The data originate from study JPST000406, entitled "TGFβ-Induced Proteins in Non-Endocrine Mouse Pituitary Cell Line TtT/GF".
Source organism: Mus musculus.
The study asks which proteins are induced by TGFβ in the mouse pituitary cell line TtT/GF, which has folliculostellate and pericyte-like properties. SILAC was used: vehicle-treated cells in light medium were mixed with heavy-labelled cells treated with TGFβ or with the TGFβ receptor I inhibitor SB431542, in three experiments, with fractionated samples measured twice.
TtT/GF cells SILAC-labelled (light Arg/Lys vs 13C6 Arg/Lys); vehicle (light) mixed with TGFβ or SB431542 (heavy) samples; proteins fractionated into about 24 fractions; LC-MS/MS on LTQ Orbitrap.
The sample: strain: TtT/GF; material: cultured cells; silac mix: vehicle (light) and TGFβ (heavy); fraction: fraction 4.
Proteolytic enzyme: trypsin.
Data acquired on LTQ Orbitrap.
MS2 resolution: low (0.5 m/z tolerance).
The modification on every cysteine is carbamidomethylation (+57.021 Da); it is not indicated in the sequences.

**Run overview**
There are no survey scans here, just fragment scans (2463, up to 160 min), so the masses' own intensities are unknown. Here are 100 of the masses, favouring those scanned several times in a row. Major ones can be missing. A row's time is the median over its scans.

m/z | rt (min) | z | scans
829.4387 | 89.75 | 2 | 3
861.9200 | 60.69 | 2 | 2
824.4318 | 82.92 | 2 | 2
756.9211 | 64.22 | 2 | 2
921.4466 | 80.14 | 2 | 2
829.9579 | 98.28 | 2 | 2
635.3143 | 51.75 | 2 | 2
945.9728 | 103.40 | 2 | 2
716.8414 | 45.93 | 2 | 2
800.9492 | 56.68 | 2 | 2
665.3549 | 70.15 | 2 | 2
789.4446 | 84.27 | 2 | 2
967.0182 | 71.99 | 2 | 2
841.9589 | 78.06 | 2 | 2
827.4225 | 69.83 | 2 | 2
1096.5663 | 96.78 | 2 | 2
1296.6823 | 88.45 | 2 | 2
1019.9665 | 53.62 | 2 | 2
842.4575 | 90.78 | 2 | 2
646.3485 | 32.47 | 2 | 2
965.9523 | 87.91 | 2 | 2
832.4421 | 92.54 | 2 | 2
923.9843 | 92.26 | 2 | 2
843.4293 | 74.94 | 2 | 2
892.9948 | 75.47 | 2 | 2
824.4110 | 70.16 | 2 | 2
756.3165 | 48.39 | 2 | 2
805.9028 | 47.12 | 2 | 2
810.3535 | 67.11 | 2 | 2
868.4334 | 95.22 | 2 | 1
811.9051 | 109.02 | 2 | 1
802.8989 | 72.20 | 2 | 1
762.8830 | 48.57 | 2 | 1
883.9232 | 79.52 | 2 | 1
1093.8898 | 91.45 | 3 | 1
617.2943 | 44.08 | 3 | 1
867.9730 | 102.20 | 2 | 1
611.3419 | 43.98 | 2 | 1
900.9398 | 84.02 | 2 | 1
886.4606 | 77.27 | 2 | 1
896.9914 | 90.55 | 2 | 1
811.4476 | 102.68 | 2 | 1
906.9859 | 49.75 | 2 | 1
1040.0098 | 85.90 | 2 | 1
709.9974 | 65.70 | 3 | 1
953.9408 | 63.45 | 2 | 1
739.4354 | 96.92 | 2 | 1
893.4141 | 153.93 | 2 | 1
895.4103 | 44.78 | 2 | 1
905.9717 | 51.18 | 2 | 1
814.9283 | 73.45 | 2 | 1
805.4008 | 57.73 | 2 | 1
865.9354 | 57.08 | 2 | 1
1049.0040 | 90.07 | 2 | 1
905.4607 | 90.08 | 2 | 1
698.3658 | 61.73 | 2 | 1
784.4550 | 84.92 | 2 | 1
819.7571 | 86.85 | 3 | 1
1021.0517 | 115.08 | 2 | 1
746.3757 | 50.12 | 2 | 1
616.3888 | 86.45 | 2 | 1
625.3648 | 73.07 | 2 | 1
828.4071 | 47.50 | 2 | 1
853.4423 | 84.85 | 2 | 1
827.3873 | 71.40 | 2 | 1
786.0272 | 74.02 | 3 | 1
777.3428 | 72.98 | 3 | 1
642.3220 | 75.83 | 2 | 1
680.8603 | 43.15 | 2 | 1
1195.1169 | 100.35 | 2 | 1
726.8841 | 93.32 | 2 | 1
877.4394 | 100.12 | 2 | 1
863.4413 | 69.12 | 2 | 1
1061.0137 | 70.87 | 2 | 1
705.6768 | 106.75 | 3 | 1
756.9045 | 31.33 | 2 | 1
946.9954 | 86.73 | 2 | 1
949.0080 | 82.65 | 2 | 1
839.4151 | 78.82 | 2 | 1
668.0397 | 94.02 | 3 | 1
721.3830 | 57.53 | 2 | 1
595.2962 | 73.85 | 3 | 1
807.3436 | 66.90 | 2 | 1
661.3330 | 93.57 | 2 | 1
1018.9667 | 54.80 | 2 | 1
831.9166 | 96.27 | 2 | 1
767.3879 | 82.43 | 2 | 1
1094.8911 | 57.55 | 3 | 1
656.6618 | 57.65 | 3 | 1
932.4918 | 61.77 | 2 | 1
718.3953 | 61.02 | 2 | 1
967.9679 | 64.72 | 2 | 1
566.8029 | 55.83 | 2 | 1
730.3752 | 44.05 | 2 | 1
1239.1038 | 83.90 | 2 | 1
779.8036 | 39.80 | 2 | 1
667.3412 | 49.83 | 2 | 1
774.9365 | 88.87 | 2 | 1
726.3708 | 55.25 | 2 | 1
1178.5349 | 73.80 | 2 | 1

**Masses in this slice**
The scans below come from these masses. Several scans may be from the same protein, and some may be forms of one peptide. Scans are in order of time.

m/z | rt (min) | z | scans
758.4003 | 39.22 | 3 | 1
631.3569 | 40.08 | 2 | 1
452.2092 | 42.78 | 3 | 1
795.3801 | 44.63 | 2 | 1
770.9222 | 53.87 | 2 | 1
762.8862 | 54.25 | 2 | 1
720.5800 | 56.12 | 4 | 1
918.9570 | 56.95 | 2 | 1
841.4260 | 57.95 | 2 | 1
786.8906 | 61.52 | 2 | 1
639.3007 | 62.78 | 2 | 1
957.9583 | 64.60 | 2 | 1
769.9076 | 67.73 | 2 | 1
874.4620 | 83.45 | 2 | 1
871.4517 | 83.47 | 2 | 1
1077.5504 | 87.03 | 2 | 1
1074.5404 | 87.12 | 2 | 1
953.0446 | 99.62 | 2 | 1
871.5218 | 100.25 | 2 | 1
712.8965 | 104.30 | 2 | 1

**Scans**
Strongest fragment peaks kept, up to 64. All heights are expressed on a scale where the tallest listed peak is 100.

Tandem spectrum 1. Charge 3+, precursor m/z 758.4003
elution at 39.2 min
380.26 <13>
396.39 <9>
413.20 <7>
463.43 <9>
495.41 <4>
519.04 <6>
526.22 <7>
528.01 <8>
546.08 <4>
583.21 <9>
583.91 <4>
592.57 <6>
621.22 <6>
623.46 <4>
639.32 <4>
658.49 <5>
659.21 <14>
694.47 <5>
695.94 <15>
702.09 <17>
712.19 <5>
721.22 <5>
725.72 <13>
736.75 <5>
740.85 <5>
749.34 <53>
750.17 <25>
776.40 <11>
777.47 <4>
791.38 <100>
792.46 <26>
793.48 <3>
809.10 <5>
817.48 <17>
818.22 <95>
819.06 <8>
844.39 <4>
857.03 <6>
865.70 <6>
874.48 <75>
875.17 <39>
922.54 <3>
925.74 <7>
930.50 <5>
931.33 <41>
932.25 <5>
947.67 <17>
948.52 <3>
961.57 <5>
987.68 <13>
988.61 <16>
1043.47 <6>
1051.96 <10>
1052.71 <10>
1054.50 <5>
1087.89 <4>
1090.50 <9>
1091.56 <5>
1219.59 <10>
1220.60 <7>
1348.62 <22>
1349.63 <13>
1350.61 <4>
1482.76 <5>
Shortlist:
* VAELILHGQEEEK[Label:13C(6)]PAQDQAR[Label:13C(6)] [near certain]
Source protein: Protein Noxp20 (Fam114a1, Q9D281)
Marked peaks: 380.26 = y3, 791.38 = y7, 396.39 = y7++, 463.43 = y8++, 1054.50 = y9, 592.57 = y10++, 749.34 = y13++, 818.22 = y14++, 874.48 = y15++, 931.33 = y16++, 987.68 = y17++, 1051.96 = y18++, 702.09 = y18+++, 725.72 = y19+++, 413.20 = b4, 526.22 = b5, 639.32 = b6, 776.40 = b7, 961.57 = b9, 1090.50 = b10, 1219.59 = b11, 1348.62 = b12, 1482.76 = b13, 947.67 = b17++, 583.21 = y10-H2O++ or y15+++, 777.47 = b7 isotope, 792.46 = y7 isotope, 1091.56 = b10 isotope, 1220.60 = b11 isotope, 1349.63 = b12 isotope

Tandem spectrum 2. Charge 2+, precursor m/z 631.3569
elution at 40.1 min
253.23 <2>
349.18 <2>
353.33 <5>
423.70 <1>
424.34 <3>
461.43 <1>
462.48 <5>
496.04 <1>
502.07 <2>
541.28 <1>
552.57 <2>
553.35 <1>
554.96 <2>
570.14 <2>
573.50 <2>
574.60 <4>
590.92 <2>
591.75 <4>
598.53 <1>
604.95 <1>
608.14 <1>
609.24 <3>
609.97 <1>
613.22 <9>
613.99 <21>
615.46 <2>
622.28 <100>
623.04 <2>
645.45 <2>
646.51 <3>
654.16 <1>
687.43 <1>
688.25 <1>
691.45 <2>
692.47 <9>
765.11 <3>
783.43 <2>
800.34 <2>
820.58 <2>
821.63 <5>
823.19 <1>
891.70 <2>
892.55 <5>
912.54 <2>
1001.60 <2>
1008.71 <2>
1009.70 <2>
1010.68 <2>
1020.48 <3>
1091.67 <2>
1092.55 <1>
Shortlist:
* QLQAETEPIVK[Label:13C(6)] [near certain]
Source protein: Eukaryotic translation initiation factor 3 subunit E (Eif3e, P60229)
Marked peaks: 462.48 = y4, 692.47 = y6, 821.63 = y7, 892.55 = y8, 574.60 = y5-NH3, 353.33 = b3-NH3, 424.34 = b4-NH3, 783.43 = b7-NH3, 622.28 = precursor-H2O++

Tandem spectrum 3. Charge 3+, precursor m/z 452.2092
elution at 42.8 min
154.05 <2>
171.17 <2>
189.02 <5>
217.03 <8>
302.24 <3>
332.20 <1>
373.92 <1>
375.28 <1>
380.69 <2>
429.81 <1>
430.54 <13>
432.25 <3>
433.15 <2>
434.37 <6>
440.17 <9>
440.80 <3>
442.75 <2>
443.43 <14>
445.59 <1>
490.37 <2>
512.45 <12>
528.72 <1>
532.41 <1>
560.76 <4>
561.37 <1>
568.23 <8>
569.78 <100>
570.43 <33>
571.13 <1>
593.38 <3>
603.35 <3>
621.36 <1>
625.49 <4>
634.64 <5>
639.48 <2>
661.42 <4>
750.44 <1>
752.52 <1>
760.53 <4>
Shortlist:
* SEDCFILDHGR[Label:13C(6)] [near certain]
Source protein: Gelsolin (Gsn, P13020)
Marked peaks: 490.37 = y4, 603.35 = y5, 302.24 = y5++, 432.25 = y7++, 512.45 = y8++, 569.78 = y9++, 634.64 = y10++, 217.03 = b2, 625.49 = y10-H2O++, 189.02 = a2

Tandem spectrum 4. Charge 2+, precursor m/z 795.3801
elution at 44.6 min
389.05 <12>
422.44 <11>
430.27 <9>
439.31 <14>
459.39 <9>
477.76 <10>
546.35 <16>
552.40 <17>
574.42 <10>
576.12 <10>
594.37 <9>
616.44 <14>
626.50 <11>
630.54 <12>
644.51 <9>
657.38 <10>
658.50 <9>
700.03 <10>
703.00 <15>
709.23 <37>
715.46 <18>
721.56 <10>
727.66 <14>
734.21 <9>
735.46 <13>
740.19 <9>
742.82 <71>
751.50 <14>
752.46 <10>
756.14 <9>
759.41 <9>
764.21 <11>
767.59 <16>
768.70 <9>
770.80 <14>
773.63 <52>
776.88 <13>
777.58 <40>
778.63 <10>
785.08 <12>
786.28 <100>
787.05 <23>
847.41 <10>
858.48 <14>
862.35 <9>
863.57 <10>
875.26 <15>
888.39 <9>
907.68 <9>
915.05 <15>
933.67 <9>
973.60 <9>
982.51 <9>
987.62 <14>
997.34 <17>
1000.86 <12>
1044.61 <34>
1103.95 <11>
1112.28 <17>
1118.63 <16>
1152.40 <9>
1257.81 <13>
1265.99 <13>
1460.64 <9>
Shortlist:
* TACNVEEAYINTAK[Label:13C(6)] [near certain]
Source protein: Ras-related protein Rab-2B (Rab2b, P59279)
Marked peaks: 439.31 = y4, 552.40 = y5, 715.46 = y6, 1044.61 = y9, 1257.81 = y11, 709.23 = y12++, 546.35 = b5, 875.26 = b8, 430.27 = b4-NH3, 657.38 = b6-H2O

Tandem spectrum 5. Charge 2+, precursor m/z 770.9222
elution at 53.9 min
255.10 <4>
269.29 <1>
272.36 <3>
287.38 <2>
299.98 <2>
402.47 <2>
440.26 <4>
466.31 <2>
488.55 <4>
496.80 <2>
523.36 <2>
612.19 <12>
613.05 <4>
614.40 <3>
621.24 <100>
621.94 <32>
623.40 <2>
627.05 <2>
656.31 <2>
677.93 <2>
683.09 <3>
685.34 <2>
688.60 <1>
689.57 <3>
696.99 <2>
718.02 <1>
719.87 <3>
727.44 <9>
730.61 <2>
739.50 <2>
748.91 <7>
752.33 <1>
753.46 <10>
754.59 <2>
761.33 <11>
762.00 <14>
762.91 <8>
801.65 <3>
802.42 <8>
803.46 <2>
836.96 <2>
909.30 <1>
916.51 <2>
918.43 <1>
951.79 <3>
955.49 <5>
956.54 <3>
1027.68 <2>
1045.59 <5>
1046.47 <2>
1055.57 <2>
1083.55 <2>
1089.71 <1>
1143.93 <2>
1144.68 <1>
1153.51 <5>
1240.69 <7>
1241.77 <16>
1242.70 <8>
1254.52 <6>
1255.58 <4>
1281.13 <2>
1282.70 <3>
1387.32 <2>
Shortlist:
* WLPVQDLGTEDK[Label:13C(6)]K[Label:13C(6)] [near certain]
Source protein: Signal peptidase complex subunit 1 (Spcs1, Q9D958)
Marked peaks: 287.38 = y2, 689.57 = y6, 802.42 = y7, 1045.59 = y9, 523.36 = y9++, 1241.77 = y11, 621.24 = y11++, 677.93 = y12++, 1254.52 = b11, 614.40 = y5-H2O, 612.19 = y11-H2O++, 272.36 = a2, 762.00 = precursor-H2O++, 803.46 = y7 isotope, 1046.47 = y9 isotope, 1242.70 = y11 isotope, 1255.58 = b11 isotope

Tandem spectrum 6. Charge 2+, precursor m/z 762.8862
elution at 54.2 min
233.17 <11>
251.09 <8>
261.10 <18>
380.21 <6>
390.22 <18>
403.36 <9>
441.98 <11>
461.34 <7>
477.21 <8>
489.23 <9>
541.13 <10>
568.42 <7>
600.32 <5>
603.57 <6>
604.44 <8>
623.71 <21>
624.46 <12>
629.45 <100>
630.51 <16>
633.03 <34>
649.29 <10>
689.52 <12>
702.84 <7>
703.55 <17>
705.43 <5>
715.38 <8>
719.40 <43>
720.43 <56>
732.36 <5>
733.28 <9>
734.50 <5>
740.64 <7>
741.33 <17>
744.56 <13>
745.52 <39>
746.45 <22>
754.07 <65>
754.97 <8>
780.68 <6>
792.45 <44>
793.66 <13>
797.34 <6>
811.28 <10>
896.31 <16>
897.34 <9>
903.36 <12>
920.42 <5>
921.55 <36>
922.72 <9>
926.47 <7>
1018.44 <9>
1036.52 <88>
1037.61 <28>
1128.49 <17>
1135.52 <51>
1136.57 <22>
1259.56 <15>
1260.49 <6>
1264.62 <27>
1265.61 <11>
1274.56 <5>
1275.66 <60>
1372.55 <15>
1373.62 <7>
Shortlist:
* FLEVDEYPEHIK[Label:13C(6)] [near certain]
Source protein: Ubiquitin carboxyl-terminal hydrolase 47 (Usp47, Q8BY87)
Marked peaks: 403.36 = y3, 629.45 = y5, 792.45 = y6, 921.55 = y7, 1036.52 = y8, 1135.52 = y9, 568.42 = y9++, 1264.62 = y10, 633.03 = y10++, 689.52 = y11++, 261.10 = b2, 390.22 = b3, 489.23 = b4, 604.44 = b5, 733.28 = b6, 896.31 = b7, 1259.56 = b10, 1372.55 = b11, 1018.44 = y8-H2O, 715.38 = b6-H2O, 233.17 = a2, 705.43 = a6, 754.07 = precursor-H2O++, 630.51 = y5 isotope, 897.34 = b7 isotope, 922.72 = y7 isotope, 1037.61 = y8 isotope, 1136.57 = y9 isotope, 1260.49 = b10 isotope, 1265.61 = y10 isotope, 1373.62 = b11 isotope

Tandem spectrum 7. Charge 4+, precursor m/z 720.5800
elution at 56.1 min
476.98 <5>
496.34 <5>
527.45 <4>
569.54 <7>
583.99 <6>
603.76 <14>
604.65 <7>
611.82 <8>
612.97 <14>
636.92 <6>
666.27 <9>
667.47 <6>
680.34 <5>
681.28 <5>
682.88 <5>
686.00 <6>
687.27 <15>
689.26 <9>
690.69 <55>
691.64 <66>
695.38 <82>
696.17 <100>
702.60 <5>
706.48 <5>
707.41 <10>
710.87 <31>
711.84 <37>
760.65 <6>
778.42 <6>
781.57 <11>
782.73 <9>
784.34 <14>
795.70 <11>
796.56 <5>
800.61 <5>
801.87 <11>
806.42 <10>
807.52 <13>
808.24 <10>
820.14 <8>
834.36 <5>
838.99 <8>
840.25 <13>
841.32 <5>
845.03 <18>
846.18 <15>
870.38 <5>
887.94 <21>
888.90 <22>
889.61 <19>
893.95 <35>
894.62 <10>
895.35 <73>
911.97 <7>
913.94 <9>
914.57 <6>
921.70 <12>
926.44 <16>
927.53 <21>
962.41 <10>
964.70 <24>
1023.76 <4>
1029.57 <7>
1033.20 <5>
Shortlist:
* VPFDAATLHTSTAMAAQHGMDDDGTGQK[Label:13C(6)] [near certain]
Source protein: Gelsolin (Gsn, P13020)
Marked peaks: 496.34 = y5, 1029.57 = y10, 870.38 = y17++, 913.94 = y18++, 964.70 = y19++, 689.26 = y20+++, 895.35 = y26+++, 927.53 = y27+++, 926.44 = b18++, 795.70 = b23+++

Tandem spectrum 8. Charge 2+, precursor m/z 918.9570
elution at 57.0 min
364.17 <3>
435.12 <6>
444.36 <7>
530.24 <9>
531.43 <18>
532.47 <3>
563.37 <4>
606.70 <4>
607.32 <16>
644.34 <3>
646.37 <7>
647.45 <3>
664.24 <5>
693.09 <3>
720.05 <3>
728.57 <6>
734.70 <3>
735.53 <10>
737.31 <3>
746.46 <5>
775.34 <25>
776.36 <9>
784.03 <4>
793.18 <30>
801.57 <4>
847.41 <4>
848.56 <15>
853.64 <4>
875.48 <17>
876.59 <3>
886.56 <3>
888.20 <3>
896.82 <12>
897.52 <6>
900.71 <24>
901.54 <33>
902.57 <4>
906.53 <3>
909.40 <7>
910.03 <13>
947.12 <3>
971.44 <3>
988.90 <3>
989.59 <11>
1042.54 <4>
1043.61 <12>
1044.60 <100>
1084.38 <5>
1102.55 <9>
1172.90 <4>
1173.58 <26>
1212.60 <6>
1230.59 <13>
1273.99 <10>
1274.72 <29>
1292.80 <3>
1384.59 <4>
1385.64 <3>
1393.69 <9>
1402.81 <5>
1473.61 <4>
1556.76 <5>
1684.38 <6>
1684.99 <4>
Shortlist:
* AYEAQTEPVLQYYQK[Label:13C(6)] [near certain]
Source protein: GTP:AMP phosphotransferase AK3, mitochondrial (Ak3, Q9WTP7)
Marked peaks: 444.36 = y3, 607.32 = y4, 735.53 = y5, 848.56 = y6, 1044.60 = y8, 1173.58 = y9, 1274.72 = y10, 1402.81 = y11, 737.31 = y12++, 364.17 = b3, 435.12 = b4, 563.37 = b5, 664.24 = b6, 989.59 = b9, 1102.55 = b10, 1230.59 = b11, 1393.69 = b12, 1556.76 = b13, 646.37 = b6-H2O, 775.34 = b7-H2O, 971.44 = b9-H2O, 1212.60 = b11-H2O, 793.18 = b7 or y13-H2O++, 910.03 = precursor-H2O++, 647.45 = b6-H2O isotope

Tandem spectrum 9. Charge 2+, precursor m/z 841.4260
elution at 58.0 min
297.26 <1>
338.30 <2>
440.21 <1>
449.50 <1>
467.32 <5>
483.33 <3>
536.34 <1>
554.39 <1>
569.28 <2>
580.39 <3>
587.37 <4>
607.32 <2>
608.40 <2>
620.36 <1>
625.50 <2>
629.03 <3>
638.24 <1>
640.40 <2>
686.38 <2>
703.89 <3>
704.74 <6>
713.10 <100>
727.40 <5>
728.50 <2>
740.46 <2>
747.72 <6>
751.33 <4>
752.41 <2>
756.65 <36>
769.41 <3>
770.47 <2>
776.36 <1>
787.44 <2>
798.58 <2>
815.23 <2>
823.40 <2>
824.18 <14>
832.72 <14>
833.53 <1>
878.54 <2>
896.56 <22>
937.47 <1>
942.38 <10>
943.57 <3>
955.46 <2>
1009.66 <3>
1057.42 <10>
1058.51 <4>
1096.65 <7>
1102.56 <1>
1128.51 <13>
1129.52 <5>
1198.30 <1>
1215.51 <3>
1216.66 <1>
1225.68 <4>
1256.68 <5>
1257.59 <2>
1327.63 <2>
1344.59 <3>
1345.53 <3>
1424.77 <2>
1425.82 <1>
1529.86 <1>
Shortlist:
* GLSPAQADSQFLENAK[Label:13C(6)] [near certain]
Source protein: Band 4.1-like protein 2 (Epb41l2, O70318)
Marked peaks: 338.30 = y3, 467.32 = y4, 580.39 = y5, 727.40 = y6, 942.38 = y8, 1057.42 = y9, 1128.51 = y10, 1256.68 = y11, 629.03 = y11++, 1424.77 = y13, 713.10 = y13++, 756.65 = y14++, 740.46 = b8, 1215.51 = b12, 1344.59 = b13, 703.89 = y13-H2O++, 832.72 = precursor-H2O++, 728.50 = y6 isotope, 943.57 = y8 isotope, 1058.51 = y9 isotope, 1129.52 = y10 isotope, 1216.66 = b12 isotope, 1257.59 = y11 isotope, 1345.53 = b13 isotope, 1425.82 = y13 isotope

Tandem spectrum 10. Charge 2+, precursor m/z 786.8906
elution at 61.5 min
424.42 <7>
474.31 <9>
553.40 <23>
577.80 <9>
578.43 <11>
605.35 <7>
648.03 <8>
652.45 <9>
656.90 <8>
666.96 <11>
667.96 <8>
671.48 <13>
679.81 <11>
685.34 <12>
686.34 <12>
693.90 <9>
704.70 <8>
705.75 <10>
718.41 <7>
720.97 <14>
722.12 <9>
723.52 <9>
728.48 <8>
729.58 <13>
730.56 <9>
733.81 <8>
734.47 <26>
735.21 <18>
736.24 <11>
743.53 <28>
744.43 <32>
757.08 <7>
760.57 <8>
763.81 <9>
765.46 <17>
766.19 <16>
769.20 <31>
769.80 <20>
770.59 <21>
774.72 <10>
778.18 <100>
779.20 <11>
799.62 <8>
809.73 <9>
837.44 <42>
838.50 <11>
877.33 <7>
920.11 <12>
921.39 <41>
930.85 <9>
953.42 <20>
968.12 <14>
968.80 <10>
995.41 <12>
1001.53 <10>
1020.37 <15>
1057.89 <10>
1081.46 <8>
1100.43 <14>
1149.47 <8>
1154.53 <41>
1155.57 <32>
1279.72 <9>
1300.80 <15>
Shortlist:
* GASYLLMGQVEENR[Label:13C(6)] [near certain]
Source protein: Procollagen C-endopeptidase enhancer 1 (Pcolce, Q61398)
Marked peaks: 424.42 = y3, 553.40 = y4, 652.45 = y5, 837.44 = y7, 1081.46 = y9, 605.35 = b6, 921.39 = b9, 1020.37 = b10, 1149.47 = b11, 474.31 = b5-H2O, 718.41 = b7-H2O, 778.18 = precursor-H2O++, 838.50 = y7 isotope

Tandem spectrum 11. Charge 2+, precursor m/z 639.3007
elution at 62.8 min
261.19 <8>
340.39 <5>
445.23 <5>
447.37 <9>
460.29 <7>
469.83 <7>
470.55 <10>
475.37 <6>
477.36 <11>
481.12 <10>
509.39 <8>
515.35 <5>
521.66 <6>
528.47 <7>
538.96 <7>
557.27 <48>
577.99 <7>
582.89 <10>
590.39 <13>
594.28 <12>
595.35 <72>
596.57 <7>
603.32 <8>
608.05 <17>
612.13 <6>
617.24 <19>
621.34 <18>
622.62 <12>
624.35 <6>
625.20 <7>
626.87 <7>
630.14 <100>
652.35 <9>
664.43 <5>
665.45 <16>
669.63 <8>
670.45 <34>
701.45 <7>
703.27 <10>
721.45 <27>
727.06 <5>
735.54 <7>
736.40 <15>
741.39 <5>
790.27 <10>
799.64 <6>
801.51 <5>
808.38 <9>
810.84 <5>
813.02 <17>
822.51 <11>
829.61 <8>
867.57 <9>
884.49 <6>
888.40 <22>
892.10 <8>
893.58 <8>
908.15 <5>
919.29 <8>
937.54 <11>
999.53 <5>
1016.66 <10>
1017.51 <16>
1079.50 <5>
Shortlist:
* LFESMLSECR[Label:13C(6)] [near certain]
Source protein: Signal recognition particle subunit SRP68 (Srp68, Q8BMA6)
Marked peaks: 557.27 = y4, 670.45 = y5, 801.51 = y6, 888.40 = y7, 1017.51 = y8, 509.39 = y8++, 582.89 = y9++, 261.19 = b2, 477.36 = b4, 721.45 = b6, 808.38 = b7, 937.54 = b8, 999.53 = y8-H2O, 460.29 = b4-NH3, 590.39 = b5-H2O, 1079.50 = b9-H2O, 630.14 = precursor-H2O++

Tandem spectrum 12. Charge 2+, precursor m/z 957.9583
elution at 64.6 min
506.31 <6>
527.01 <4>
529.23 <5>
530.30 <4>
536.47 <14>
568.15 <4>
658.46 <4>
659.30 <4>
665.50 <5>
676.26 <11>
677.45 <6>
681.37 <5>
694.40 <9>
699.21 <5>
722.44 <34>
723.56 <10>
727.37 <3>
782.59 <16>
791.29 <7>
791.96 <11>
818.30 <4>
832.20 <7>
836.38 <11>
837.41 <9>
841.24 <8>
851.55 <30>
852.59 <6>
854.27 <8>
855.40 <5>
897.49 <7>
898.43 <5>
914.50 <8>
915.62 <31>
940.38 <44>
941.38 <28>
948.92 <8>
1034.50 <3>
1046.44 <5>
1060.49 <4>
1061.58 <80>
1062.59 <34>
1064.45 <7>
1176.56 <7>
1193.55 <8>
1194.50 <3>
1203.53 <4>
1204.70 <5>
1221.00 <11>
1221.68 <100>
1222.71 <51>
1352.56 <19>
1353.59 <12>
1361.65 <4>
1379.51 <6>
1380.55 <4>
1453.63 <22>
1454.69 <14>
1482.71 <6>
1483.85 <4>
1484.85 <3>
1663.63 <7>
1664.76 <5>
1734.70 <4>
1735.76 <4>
Shortlist:
* FSVQTMCPIEGEGNIAR[Label:13C(6)] [near certain]
Source protein: Aminoacyl tRNA synthase complex-interacting multifunctional protein 2 (Aimp2, Q8R010)
Marked peaks: 536.47 = y5, 665.50 = y6, 722.44 = y7, 851.55 = y8, 1061.58 = y10, 1221.68 = y11, 1352.56 = y12, 1453.63 = y13, 727.37 = y13++, 841.24 = y15++, 694.40 = b6, 854.27 = b7, 1064.45 = b9, 1193.55 = b10, 1379.51 = b12, 1734.70 = b16, 1204.70 = y11-NH3, 782.59 = y14-H2O++, 676.26 = b6-H2O, 836.38 = b7-H2O, 1046.44 = b9-H2O, 1176.56 = b10-NH3, 1361.65 = b12-H2O, 723.56 = y7 isotope, 852.59 = y8 isotope, 855.40 = b7 isotope, 1062.59 = y10 isotope, 1194.50 = b10 isotope, 1222.71 = y11 isotope, 1353.59 = y12 isotope, 1380.55 = b12 isotope, 1454.69 = y13 isotope, 1735.76 = b16 isotope

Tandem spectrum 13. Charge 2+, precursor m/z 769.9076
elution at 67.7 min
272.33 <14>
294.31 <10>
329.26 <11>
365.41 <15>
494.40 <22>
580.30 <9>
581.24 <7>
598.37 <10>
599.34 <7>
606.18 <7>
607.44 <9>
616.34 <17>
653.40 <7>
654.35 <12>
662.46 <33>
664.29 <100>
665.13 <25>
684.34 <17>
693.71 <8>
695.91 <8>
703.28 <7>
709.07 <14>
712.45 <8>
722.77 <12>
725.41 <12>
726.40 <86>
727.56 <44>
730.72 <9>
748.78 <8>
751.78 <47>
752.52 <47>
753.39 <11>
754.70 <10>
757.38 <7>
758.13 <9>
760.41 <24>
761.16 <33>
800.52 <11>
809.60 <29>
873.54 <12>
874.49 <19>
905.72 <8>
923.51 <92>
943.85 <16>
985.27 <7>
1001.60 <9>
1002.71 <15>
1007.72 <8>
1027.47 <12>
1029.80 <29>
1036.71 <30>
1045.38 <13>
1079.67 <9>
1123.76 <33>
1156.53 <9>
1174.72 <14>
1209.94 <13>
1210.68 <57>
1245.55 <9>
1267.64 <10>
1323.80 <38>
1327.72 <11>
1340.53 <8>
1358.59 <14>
Shortlist:
* SQISSINSDIEALR[Label:13C(6)] [near certain]
Source protein: Myosin phosphatase Rho-interacting protein (Mprip, P97434)
Marked peaks: 294.31 = y2, 365.41 = y3, 494.40 = y4, 607.44 = y5, 809.60 = y7, 923.51 = y8, 1036.71 = y9, 1123.76 = y10, 1210.68 = y11, 606.18 = y11++, 1323.80 = y12, 662.46 = y12++, 726.40 = y13++, 329.26 = b3, 616.34 = b6, 1174.72 = b11, 1245.55 = b12, 1358.59 = b13, 905.72 = y8-H2O, 653.40 = y12-H2O++, 598.37 = b6-H2O, 712.45 = b7-H2O, 800.52 = b8-NH3, 1027.47 = b10-H2O, 1156.53 = b11-H2O, 761.16 = precursor-H2O++

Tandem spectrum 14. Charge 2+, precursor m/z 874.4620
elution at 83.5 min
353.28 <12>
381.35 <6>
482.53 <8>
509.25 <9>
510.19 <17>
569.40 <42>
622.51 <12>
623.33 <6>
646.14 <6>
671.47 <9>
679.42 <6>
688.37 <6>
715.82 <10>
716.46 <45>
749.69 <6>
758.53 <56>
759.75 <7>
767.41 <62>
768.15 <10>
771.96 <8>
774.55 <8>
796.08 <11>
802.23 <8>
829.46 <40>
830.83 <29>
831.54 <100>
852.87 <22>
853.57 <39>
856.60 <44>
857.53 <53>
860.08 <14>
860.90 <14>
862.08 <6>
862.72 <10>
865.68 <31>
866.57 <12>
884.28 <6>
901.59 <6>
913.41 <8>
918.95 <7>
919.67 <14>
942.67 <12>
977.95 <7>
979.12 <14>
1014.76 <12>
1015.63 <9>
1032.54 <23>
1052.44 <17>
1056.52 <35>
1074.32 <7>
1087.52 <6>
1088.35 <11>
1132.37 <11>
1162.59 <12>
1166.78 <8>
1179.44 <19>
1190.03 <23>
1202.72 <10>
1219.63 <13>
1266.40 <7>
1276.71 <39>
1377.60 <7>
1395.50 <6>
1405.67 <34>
Shortlist:
* TLQEGYNLLFSESLK[Label:13C(6)] [near certain]
Source protein: Dystonin (Dst, Q91ZU6)
Marked peaks: 353.28 = y3, 482.53 = y4, 569.40 = y5, 716.46 = y6, 829.46 = y7, 942.67 = y8, 1056.52 = y9, 1219.63 = y10, 1276.71 = y11, 1405.67 = y12, 767.41 = y13++, 919.67 = b8, 1032.54 = b9, 1179.44 = b10, 1266.40 = b11, 1395.50 = b12, 1202.72 = y10-NH3, 901.59 = b8-H2O, 1162.59 = b10-NH3, 1377.60 = b12-H2O, 865.68 = precursor-H2O++

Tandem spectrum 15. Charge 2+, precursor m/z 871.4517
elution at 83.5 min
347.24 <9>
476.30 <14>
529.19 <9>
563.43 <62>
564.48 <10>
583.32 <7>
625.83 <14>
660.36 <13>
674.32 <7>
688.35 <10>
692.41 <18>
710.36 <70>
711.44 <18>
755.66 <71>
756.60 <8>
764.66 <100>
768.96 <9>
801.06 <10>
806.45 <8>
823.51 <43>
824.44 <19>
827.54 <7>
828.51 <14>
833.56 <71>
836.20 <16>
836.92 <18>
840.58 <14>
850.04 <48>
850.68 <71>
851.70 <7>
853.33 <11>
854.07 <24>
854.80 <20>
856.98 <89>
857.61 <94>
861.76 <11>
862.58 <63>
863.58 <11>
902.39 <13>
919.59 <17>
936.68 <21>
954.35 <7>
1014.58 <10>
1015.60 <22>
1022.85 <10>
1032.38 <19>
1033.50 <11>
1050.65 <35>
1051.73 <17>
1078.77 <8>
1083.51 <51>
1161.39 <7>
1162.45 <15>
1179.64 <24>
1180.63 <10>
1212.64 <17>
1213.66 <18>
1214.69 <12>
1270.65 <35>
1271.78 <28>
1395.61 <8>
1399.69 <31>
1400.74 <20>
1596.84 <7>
Relative to scan 14, this peptide measures about 6.02 Da lighter. Shared peaks include that scan's b8, b10 and b12. Shifted by that mass: scan 14's y3 to 347.24, y4 to 476.30, y5 to 563.43, y6 to 710.36, y7 to 823.51.
Shortlist:
* TLQEGYNLLFSESLK [near certain]
Source protein: Dystonin (Dst, Q91ZU6)
Marked peaks: 347.24 = y3, 476.30 = y4, 563.43 = y5, 710.36 = y6, 823.51 = y7, 936.68 = y8, 1050.65 = y9, 1213.66 = y10, 1270.65 = y11, 1399.69 = y12, 764.66 = y13++, 529.19 = b5, 692.41 = b6, 806.45 = b7, 919.59 = b8, 1179.64 = b10, 1395.61 = b12, 674.32 = b6-H2O, 902.39 = b8-NH3, 1014.58 = b9-H2O, 1015.60 = b9-NH3, 1161.39 = b10-H2O, 862.58 = precursor-H2O++, 564.48 = y5 isotope, 711.44 = y6 isotope, 824.44 = y7 isotope, 1051.73 = y9 isotope, 1180.63 = b10 isotope, 1214.69 = y10 isotope, 1271.78 = y11 isotope, 1400.74 = y12 isotope

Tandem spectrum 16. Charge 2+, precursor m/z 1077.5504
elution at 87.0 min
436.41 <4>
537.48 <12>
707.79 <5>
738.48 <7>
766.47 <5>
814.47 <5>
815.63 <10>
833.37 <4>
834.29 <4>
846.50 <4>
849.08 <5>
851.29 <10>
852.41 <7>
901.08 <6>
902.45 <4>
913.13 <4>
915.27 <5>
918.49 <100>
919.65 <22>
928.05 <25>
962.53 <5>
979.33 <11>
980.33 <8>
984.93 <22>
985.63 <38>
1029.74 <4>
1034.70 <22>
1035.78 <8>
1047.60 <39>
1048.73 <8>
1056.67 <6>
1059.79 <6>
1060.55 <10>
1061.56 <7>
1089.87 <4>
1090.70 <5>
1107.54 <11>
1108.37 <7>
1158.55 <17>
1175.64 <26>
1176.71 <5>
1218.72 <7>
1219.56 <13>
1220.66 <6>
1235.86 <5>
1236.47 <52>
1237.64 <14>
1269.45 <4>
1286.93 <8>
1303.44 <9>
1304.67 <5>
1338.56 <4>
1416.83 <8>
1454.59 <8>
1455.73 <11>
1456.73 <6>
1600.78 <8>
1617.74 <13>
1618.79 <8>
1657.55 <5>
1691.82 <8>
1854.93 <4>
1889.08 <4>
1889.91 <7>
Shortlist:
* LWYCDLQQEPNGITGILK[Label:13C(6)] [near certain]
Source protein: Prolyl endopeptidase (Prep, Q9QUR6)
Marked peaks: 436.41 = y4, 537.48 = y5, 918.49 = y9, 1047.60 = y10, 1175.64 = y11, 1303.44 = y12, 1416.83 = y13, 766.47 = y14++, 1691.82 = y15, 846.50 = y15++, 1854.93 = y16, 928.05 = y16++, 738.48 = b5, 851.29 = b6, 979.33 = b7, 1107.54 = b8, 1236.47 = b9, 1617.74 = b13, 1889.08 = b16, 1029.74 = y10-H2O, 1158.55 = y11-NH3, 833.37 = b6-H2O, 962.53 = b7-NH3, 1219.56 = b9-NH3, 1600.78 = b13-NH3, 852.41 = b6 isotope, 919.65 = y9 isotope, 980.33 = b7 isotope, 1048.73 = y10 isotope, 1108.37 = b8 isotope, 1176.71 = y11 isotope, 1220.66 = b9-NH3 isotope, 1237.64 = b9 isotope, 1618.79 = b13 isotope

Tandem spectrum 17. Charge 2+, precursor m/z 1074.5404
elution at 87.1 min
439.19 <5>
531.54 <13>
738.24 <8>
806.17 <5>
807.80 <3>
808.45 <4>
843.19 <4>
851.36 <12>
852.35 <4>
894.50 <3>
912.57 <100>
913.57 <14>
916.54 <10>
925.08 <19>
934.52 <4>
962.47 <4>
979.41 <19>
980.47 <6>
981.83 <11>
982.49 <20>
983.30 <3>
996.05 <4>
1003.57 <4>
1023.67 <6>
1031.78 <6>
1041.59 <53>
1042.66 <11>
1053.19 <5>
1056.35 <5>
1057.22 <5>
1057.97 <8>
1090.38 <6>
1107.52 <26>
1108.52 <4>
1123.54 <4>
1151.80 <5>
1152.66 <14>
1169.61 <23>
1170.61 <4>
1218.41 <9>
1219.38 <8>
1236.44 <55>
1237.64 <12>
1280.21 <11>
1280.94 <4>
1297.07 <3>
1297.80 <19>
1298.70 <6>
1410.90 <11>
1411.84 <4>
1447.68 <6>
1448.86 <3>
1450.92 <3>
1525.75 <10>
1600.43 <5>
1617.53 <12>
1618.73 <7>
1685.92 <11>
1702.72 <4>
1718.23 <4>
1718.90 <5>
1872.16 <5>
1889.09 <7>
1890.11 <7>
Compared with scan 16, this peptide measures about 6.02 Da lighter. Recurring here: scan 16's b5, b6, b7, b8, b9, b13 and b16. Moved by the same mass: that scan's y5 to 531.54, y9 to 912.57, y10 to 1041.59, y11 to 1169.61, y12 to 1297.80.
Shortlist:
* LWYCDLQQEPNGITGILK [near certain]
Source protein: Prolyl endopeptidase (Prep, Q9QUR6)
Marked peaks: 531.54 = y5, 912.57 = y9, 1041.59 = y10, 1169.61 = y11, 1297.80 = y12, 1410.90 = y13, 1525.75 = y14, 1685.92 = y15, 925.08 = y16++, 738.24 = b5, 851.36 = b6, 979.41 = b7, 1107.52 = b8, 1236.44 = b9, 1447.68 = b11, 1617.53 = b13, 1718.90 = b14, 1889.09 = b16, 894.50 = y9-H2O, 1023.67 = y10-H2O, 1151.80 = y11-H2O, 1152.66 = y11-NH3, 962.47 = b7-NH3, 1090.38 = b8-NH3, 1218.41 = b9-H2O, 852.35 = b6 isotope, 913.57 = y9 isotope, 980.47 = b7 isotope, 1042.66 = y10 isotope, 1108.52 = b8 isotope, 1170.61 = y11 isotope, 1219.38 = b9-H2O isotope, 1298.70 = y12 isotope, 1411.84 = y13 isotope, 1448.86 = b11 isotope, 1890.11 = b16 isotope

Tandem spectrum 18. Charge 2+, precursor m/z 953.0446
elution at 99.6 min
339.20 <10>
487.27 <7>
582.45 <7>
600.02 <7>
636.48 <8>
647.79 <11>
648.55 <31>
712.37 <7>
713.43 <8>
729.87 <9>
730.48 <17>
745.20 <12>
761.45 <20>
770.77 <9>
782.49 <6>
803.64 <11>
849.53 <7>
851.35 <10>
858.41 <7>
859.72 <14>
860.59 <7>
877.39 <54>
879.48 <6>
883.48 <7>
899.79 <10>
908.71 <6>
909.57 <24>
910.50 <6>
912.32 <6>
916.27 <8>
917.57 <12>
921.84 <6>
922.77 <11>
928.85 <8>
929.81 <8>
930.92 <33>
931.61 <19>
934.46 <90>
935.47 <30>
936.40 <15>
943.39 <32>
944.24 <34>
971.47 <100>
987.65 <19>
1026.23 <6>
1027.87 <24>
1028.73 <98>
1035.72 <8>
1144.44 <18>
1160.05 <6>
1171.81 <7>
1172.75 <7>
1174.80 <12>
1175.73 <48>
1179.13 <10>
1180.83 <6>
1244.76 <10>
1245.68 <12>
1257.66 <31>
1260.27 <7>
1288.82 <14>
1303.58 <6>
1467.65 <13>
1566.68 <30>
Shortlist:
* VMQEEIFGPILPIVSVK[Label:13C(6)] [near certain]
Source protein: Aldehyde dehydrogenase family 3 member A2 (Aldh3a2, P47740)
Marked peaks: 339.20 = y3, 648.55 = y6, 761.45 = y7, 971.47 = y9, 1028.73 = y10, 1175.73 = y11, 1288.82 = y12, 730.48 = b6, 877.39 = b7, 934.46 = b8, 1144.44 = b10, 1257.66 = b11, 1467.65 = b13, 1566.68 = b14, 600.02 = b5-NH3, 712.37 = b6-H2O, 713.43 = b6-NH3, 916.27 = b8-H2O, 849.53 = a7, 944.24 = precursor-H2O++, 935.47 = b8 isotope

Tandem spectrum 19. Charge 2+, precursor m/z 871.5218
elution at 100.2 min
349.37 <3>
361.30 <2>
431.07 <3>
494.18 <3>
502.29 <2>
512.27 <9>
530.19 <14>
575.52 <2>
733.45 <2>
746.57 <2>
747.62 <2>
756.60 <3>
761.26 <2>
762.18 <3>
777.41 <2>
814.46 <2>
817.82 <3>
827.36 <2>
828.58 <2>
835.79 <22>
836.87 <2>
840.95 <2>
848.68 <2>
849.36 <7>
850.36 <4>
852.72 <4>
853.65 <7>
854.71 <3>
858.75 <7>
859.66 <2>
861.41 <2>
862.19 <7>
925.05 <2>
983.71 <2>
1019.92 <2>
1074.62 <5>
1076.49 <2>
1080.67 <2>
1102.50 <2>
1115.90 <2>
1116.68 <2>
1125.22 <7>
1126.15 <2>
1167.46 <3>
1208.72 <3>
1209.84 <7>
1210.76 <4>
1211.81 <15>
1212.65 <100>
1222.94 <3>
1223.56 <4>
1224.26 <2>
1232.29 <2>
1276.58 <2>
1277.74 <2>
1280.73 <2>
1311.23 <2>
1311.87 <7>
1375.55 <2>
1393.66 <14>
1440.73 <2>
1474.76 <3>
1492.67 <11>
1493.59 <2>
Shortlist:
* TSLEVPEINALLLVPK[Label:13C(6)] [near certain]
Source protein: THO complex subunit 6 homolog (Thoc6, Q5U4D9)
Marked peaks: 349.37 = y3, 1212.65 = y11, 1311.87 = y12, 777.41 = y14++, 431.07 = b4, 530.19 = b5, 1167.46 = b11, 1280.73 = b12, 1393.66 = b13, 1492.67 = b14, 512.27 = b5-H2O, 1474.76 = b14-H2O, 502.29 = a5, 1493.59 = b14 isotope

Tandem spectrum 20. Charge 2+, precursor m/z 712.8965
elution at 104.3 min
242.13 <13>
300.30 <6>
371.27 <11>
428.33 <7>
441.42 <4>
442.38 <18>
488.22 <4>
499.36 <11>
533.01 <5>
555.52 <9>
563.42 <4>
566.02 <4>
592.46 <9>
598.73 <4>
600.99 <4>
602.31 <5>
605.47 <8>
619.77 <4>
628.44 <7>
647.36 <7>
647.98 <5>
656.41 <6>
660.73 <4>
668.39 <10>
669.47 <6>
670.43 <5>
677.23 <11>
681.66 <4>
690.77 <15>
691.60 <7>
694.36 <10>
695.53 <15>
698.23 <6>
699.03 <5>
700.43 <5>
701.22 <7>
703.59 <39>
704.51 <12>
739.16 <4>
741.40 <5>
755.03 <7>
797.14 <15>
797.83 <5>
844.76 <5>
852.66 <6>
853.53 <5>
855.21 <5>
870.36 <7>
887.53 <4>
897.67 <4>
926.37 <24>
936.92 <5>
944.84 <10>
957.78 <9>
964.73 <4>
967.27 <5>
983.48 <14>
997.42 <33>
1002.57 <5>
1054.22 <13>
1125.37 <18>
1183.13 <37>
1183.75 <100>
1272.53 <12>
Shortlist:
* IQWAEELIAAFK[Label:13C(6)] [near certain]
Source protein: Citramalyl-CoA lyase, mitochondrial (Clybl, Q8R4N0)
Marked peaks: 300.30 = y2, 371.27 = y3, 442.38 = y4, 555.52 = y5, 668.39 = y6, 926.37 = y8, 997.42 = y9, 1183.75 = y10, 592.46 = y10++, 656.41 = y11++, 242.13 = b2, 428.33 = b3, 628.44 = b5, 870.36 = b7, 983.48 = b8, 1125.37 = b10, 1272.53 = b11, 739.16 = b6-H2O, 499.36 = b4 or y9++, 703.59 = precursor-H2O++

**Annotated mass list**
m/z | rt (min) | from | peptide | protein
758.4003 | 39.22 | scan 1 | VAELILHGQEEEK[Label:13C(6)]PAQDQAR[Label:13C(6)] | Fam114a1
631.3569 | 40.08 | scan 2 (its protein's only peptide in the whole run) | QLQAETEPIVK[Label:13C(6)] | Eif3e (rests on one peptide)
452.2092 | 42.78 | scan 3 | SEDCFILDHGR[Label:13C(6)] | Gsn
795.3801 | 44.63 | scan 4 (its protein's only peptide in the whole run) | TACNVEEAYINTAK[Label:13C(6)] | Rab2b (rests on one peptide)
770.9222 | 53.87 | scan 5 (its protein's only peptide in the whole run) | WLPVQDLGTEDK[Label:13C(6)]K[Label:13C(6)] | Spcs1 (rests on one peptide)
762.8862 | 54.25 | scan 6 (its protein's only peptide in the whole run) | FLEVDEYPEHIK[Label:13C(6)] | Usp47 (rests on one peptide)
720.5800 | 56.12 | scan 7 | VPFDAATLHTSTAMAAQHGMDDDGTGQK[Label:13C(6)] | Gsn
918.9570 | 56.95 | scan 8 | AYEAQTEPVLQYYQK[Label:13C(6)] | Ak3
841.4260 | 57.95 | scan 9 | GLSPAQADSQFLENAK[Label:13C(6)] | Epb41l2
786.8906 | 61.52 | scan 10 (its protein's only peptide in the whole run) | GASYLLMGQVEENR[Label:13C(6)] | Pcolce (rests on one peptide)
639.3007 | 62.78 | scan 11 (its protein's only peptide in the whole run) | LFESMLSECR[Label:13C(6)] | Srp68 (rests on one peptide)
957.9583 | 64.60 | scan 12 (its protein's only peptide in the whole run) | FSVQTMCPIEGEGNIAR[Label:13C(6)] | Aimp2 (rests on one peptide)
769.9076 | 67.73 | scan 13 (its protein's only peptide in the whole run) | SQISSINSDIEALR[Label:13C(6)] | Mprip (rests on one peptide)
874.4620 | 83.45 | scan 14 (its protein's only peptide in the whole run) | TLQEGYNLLFSESLK[Label:13C(6)] | Dst (rests on one peptide)
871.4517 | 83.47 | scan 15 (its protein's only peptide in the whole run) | TLQEGYNLLFSESLK | Dst (rests on one peptide)
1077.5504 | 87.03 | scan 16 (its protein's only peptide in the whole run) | LWYCDLQQEPNGITGILK[Label:13C(6)] | Prep (rests on one peptide)
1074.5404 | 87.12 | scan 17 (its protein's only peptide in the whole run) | LWYCDLQQEPNGITGILK | Prep (rests on one peptide)
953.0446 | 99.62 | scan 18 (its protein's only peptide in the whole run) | VMQEEIFGPILPIVSVK[Label:13C(6)] | Aldh3a2 (rests on one peptide)
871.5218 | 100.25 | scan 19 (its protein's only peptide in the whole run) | TSLEVPEINALLLVPK[Label:13C(6)] | Thoc6 (rests on one peptide)
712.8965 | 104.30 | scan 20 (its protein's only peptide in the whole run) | IQWAEELIAAFK[Label:13C(6)] | Clybl (rests on one peptide)

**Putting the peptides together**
- Scans 3 and 7: 2 peptides of Gelsolin (Gsn, P13020). These scans cover residues 326-336 and 418-445 of its 780 residues.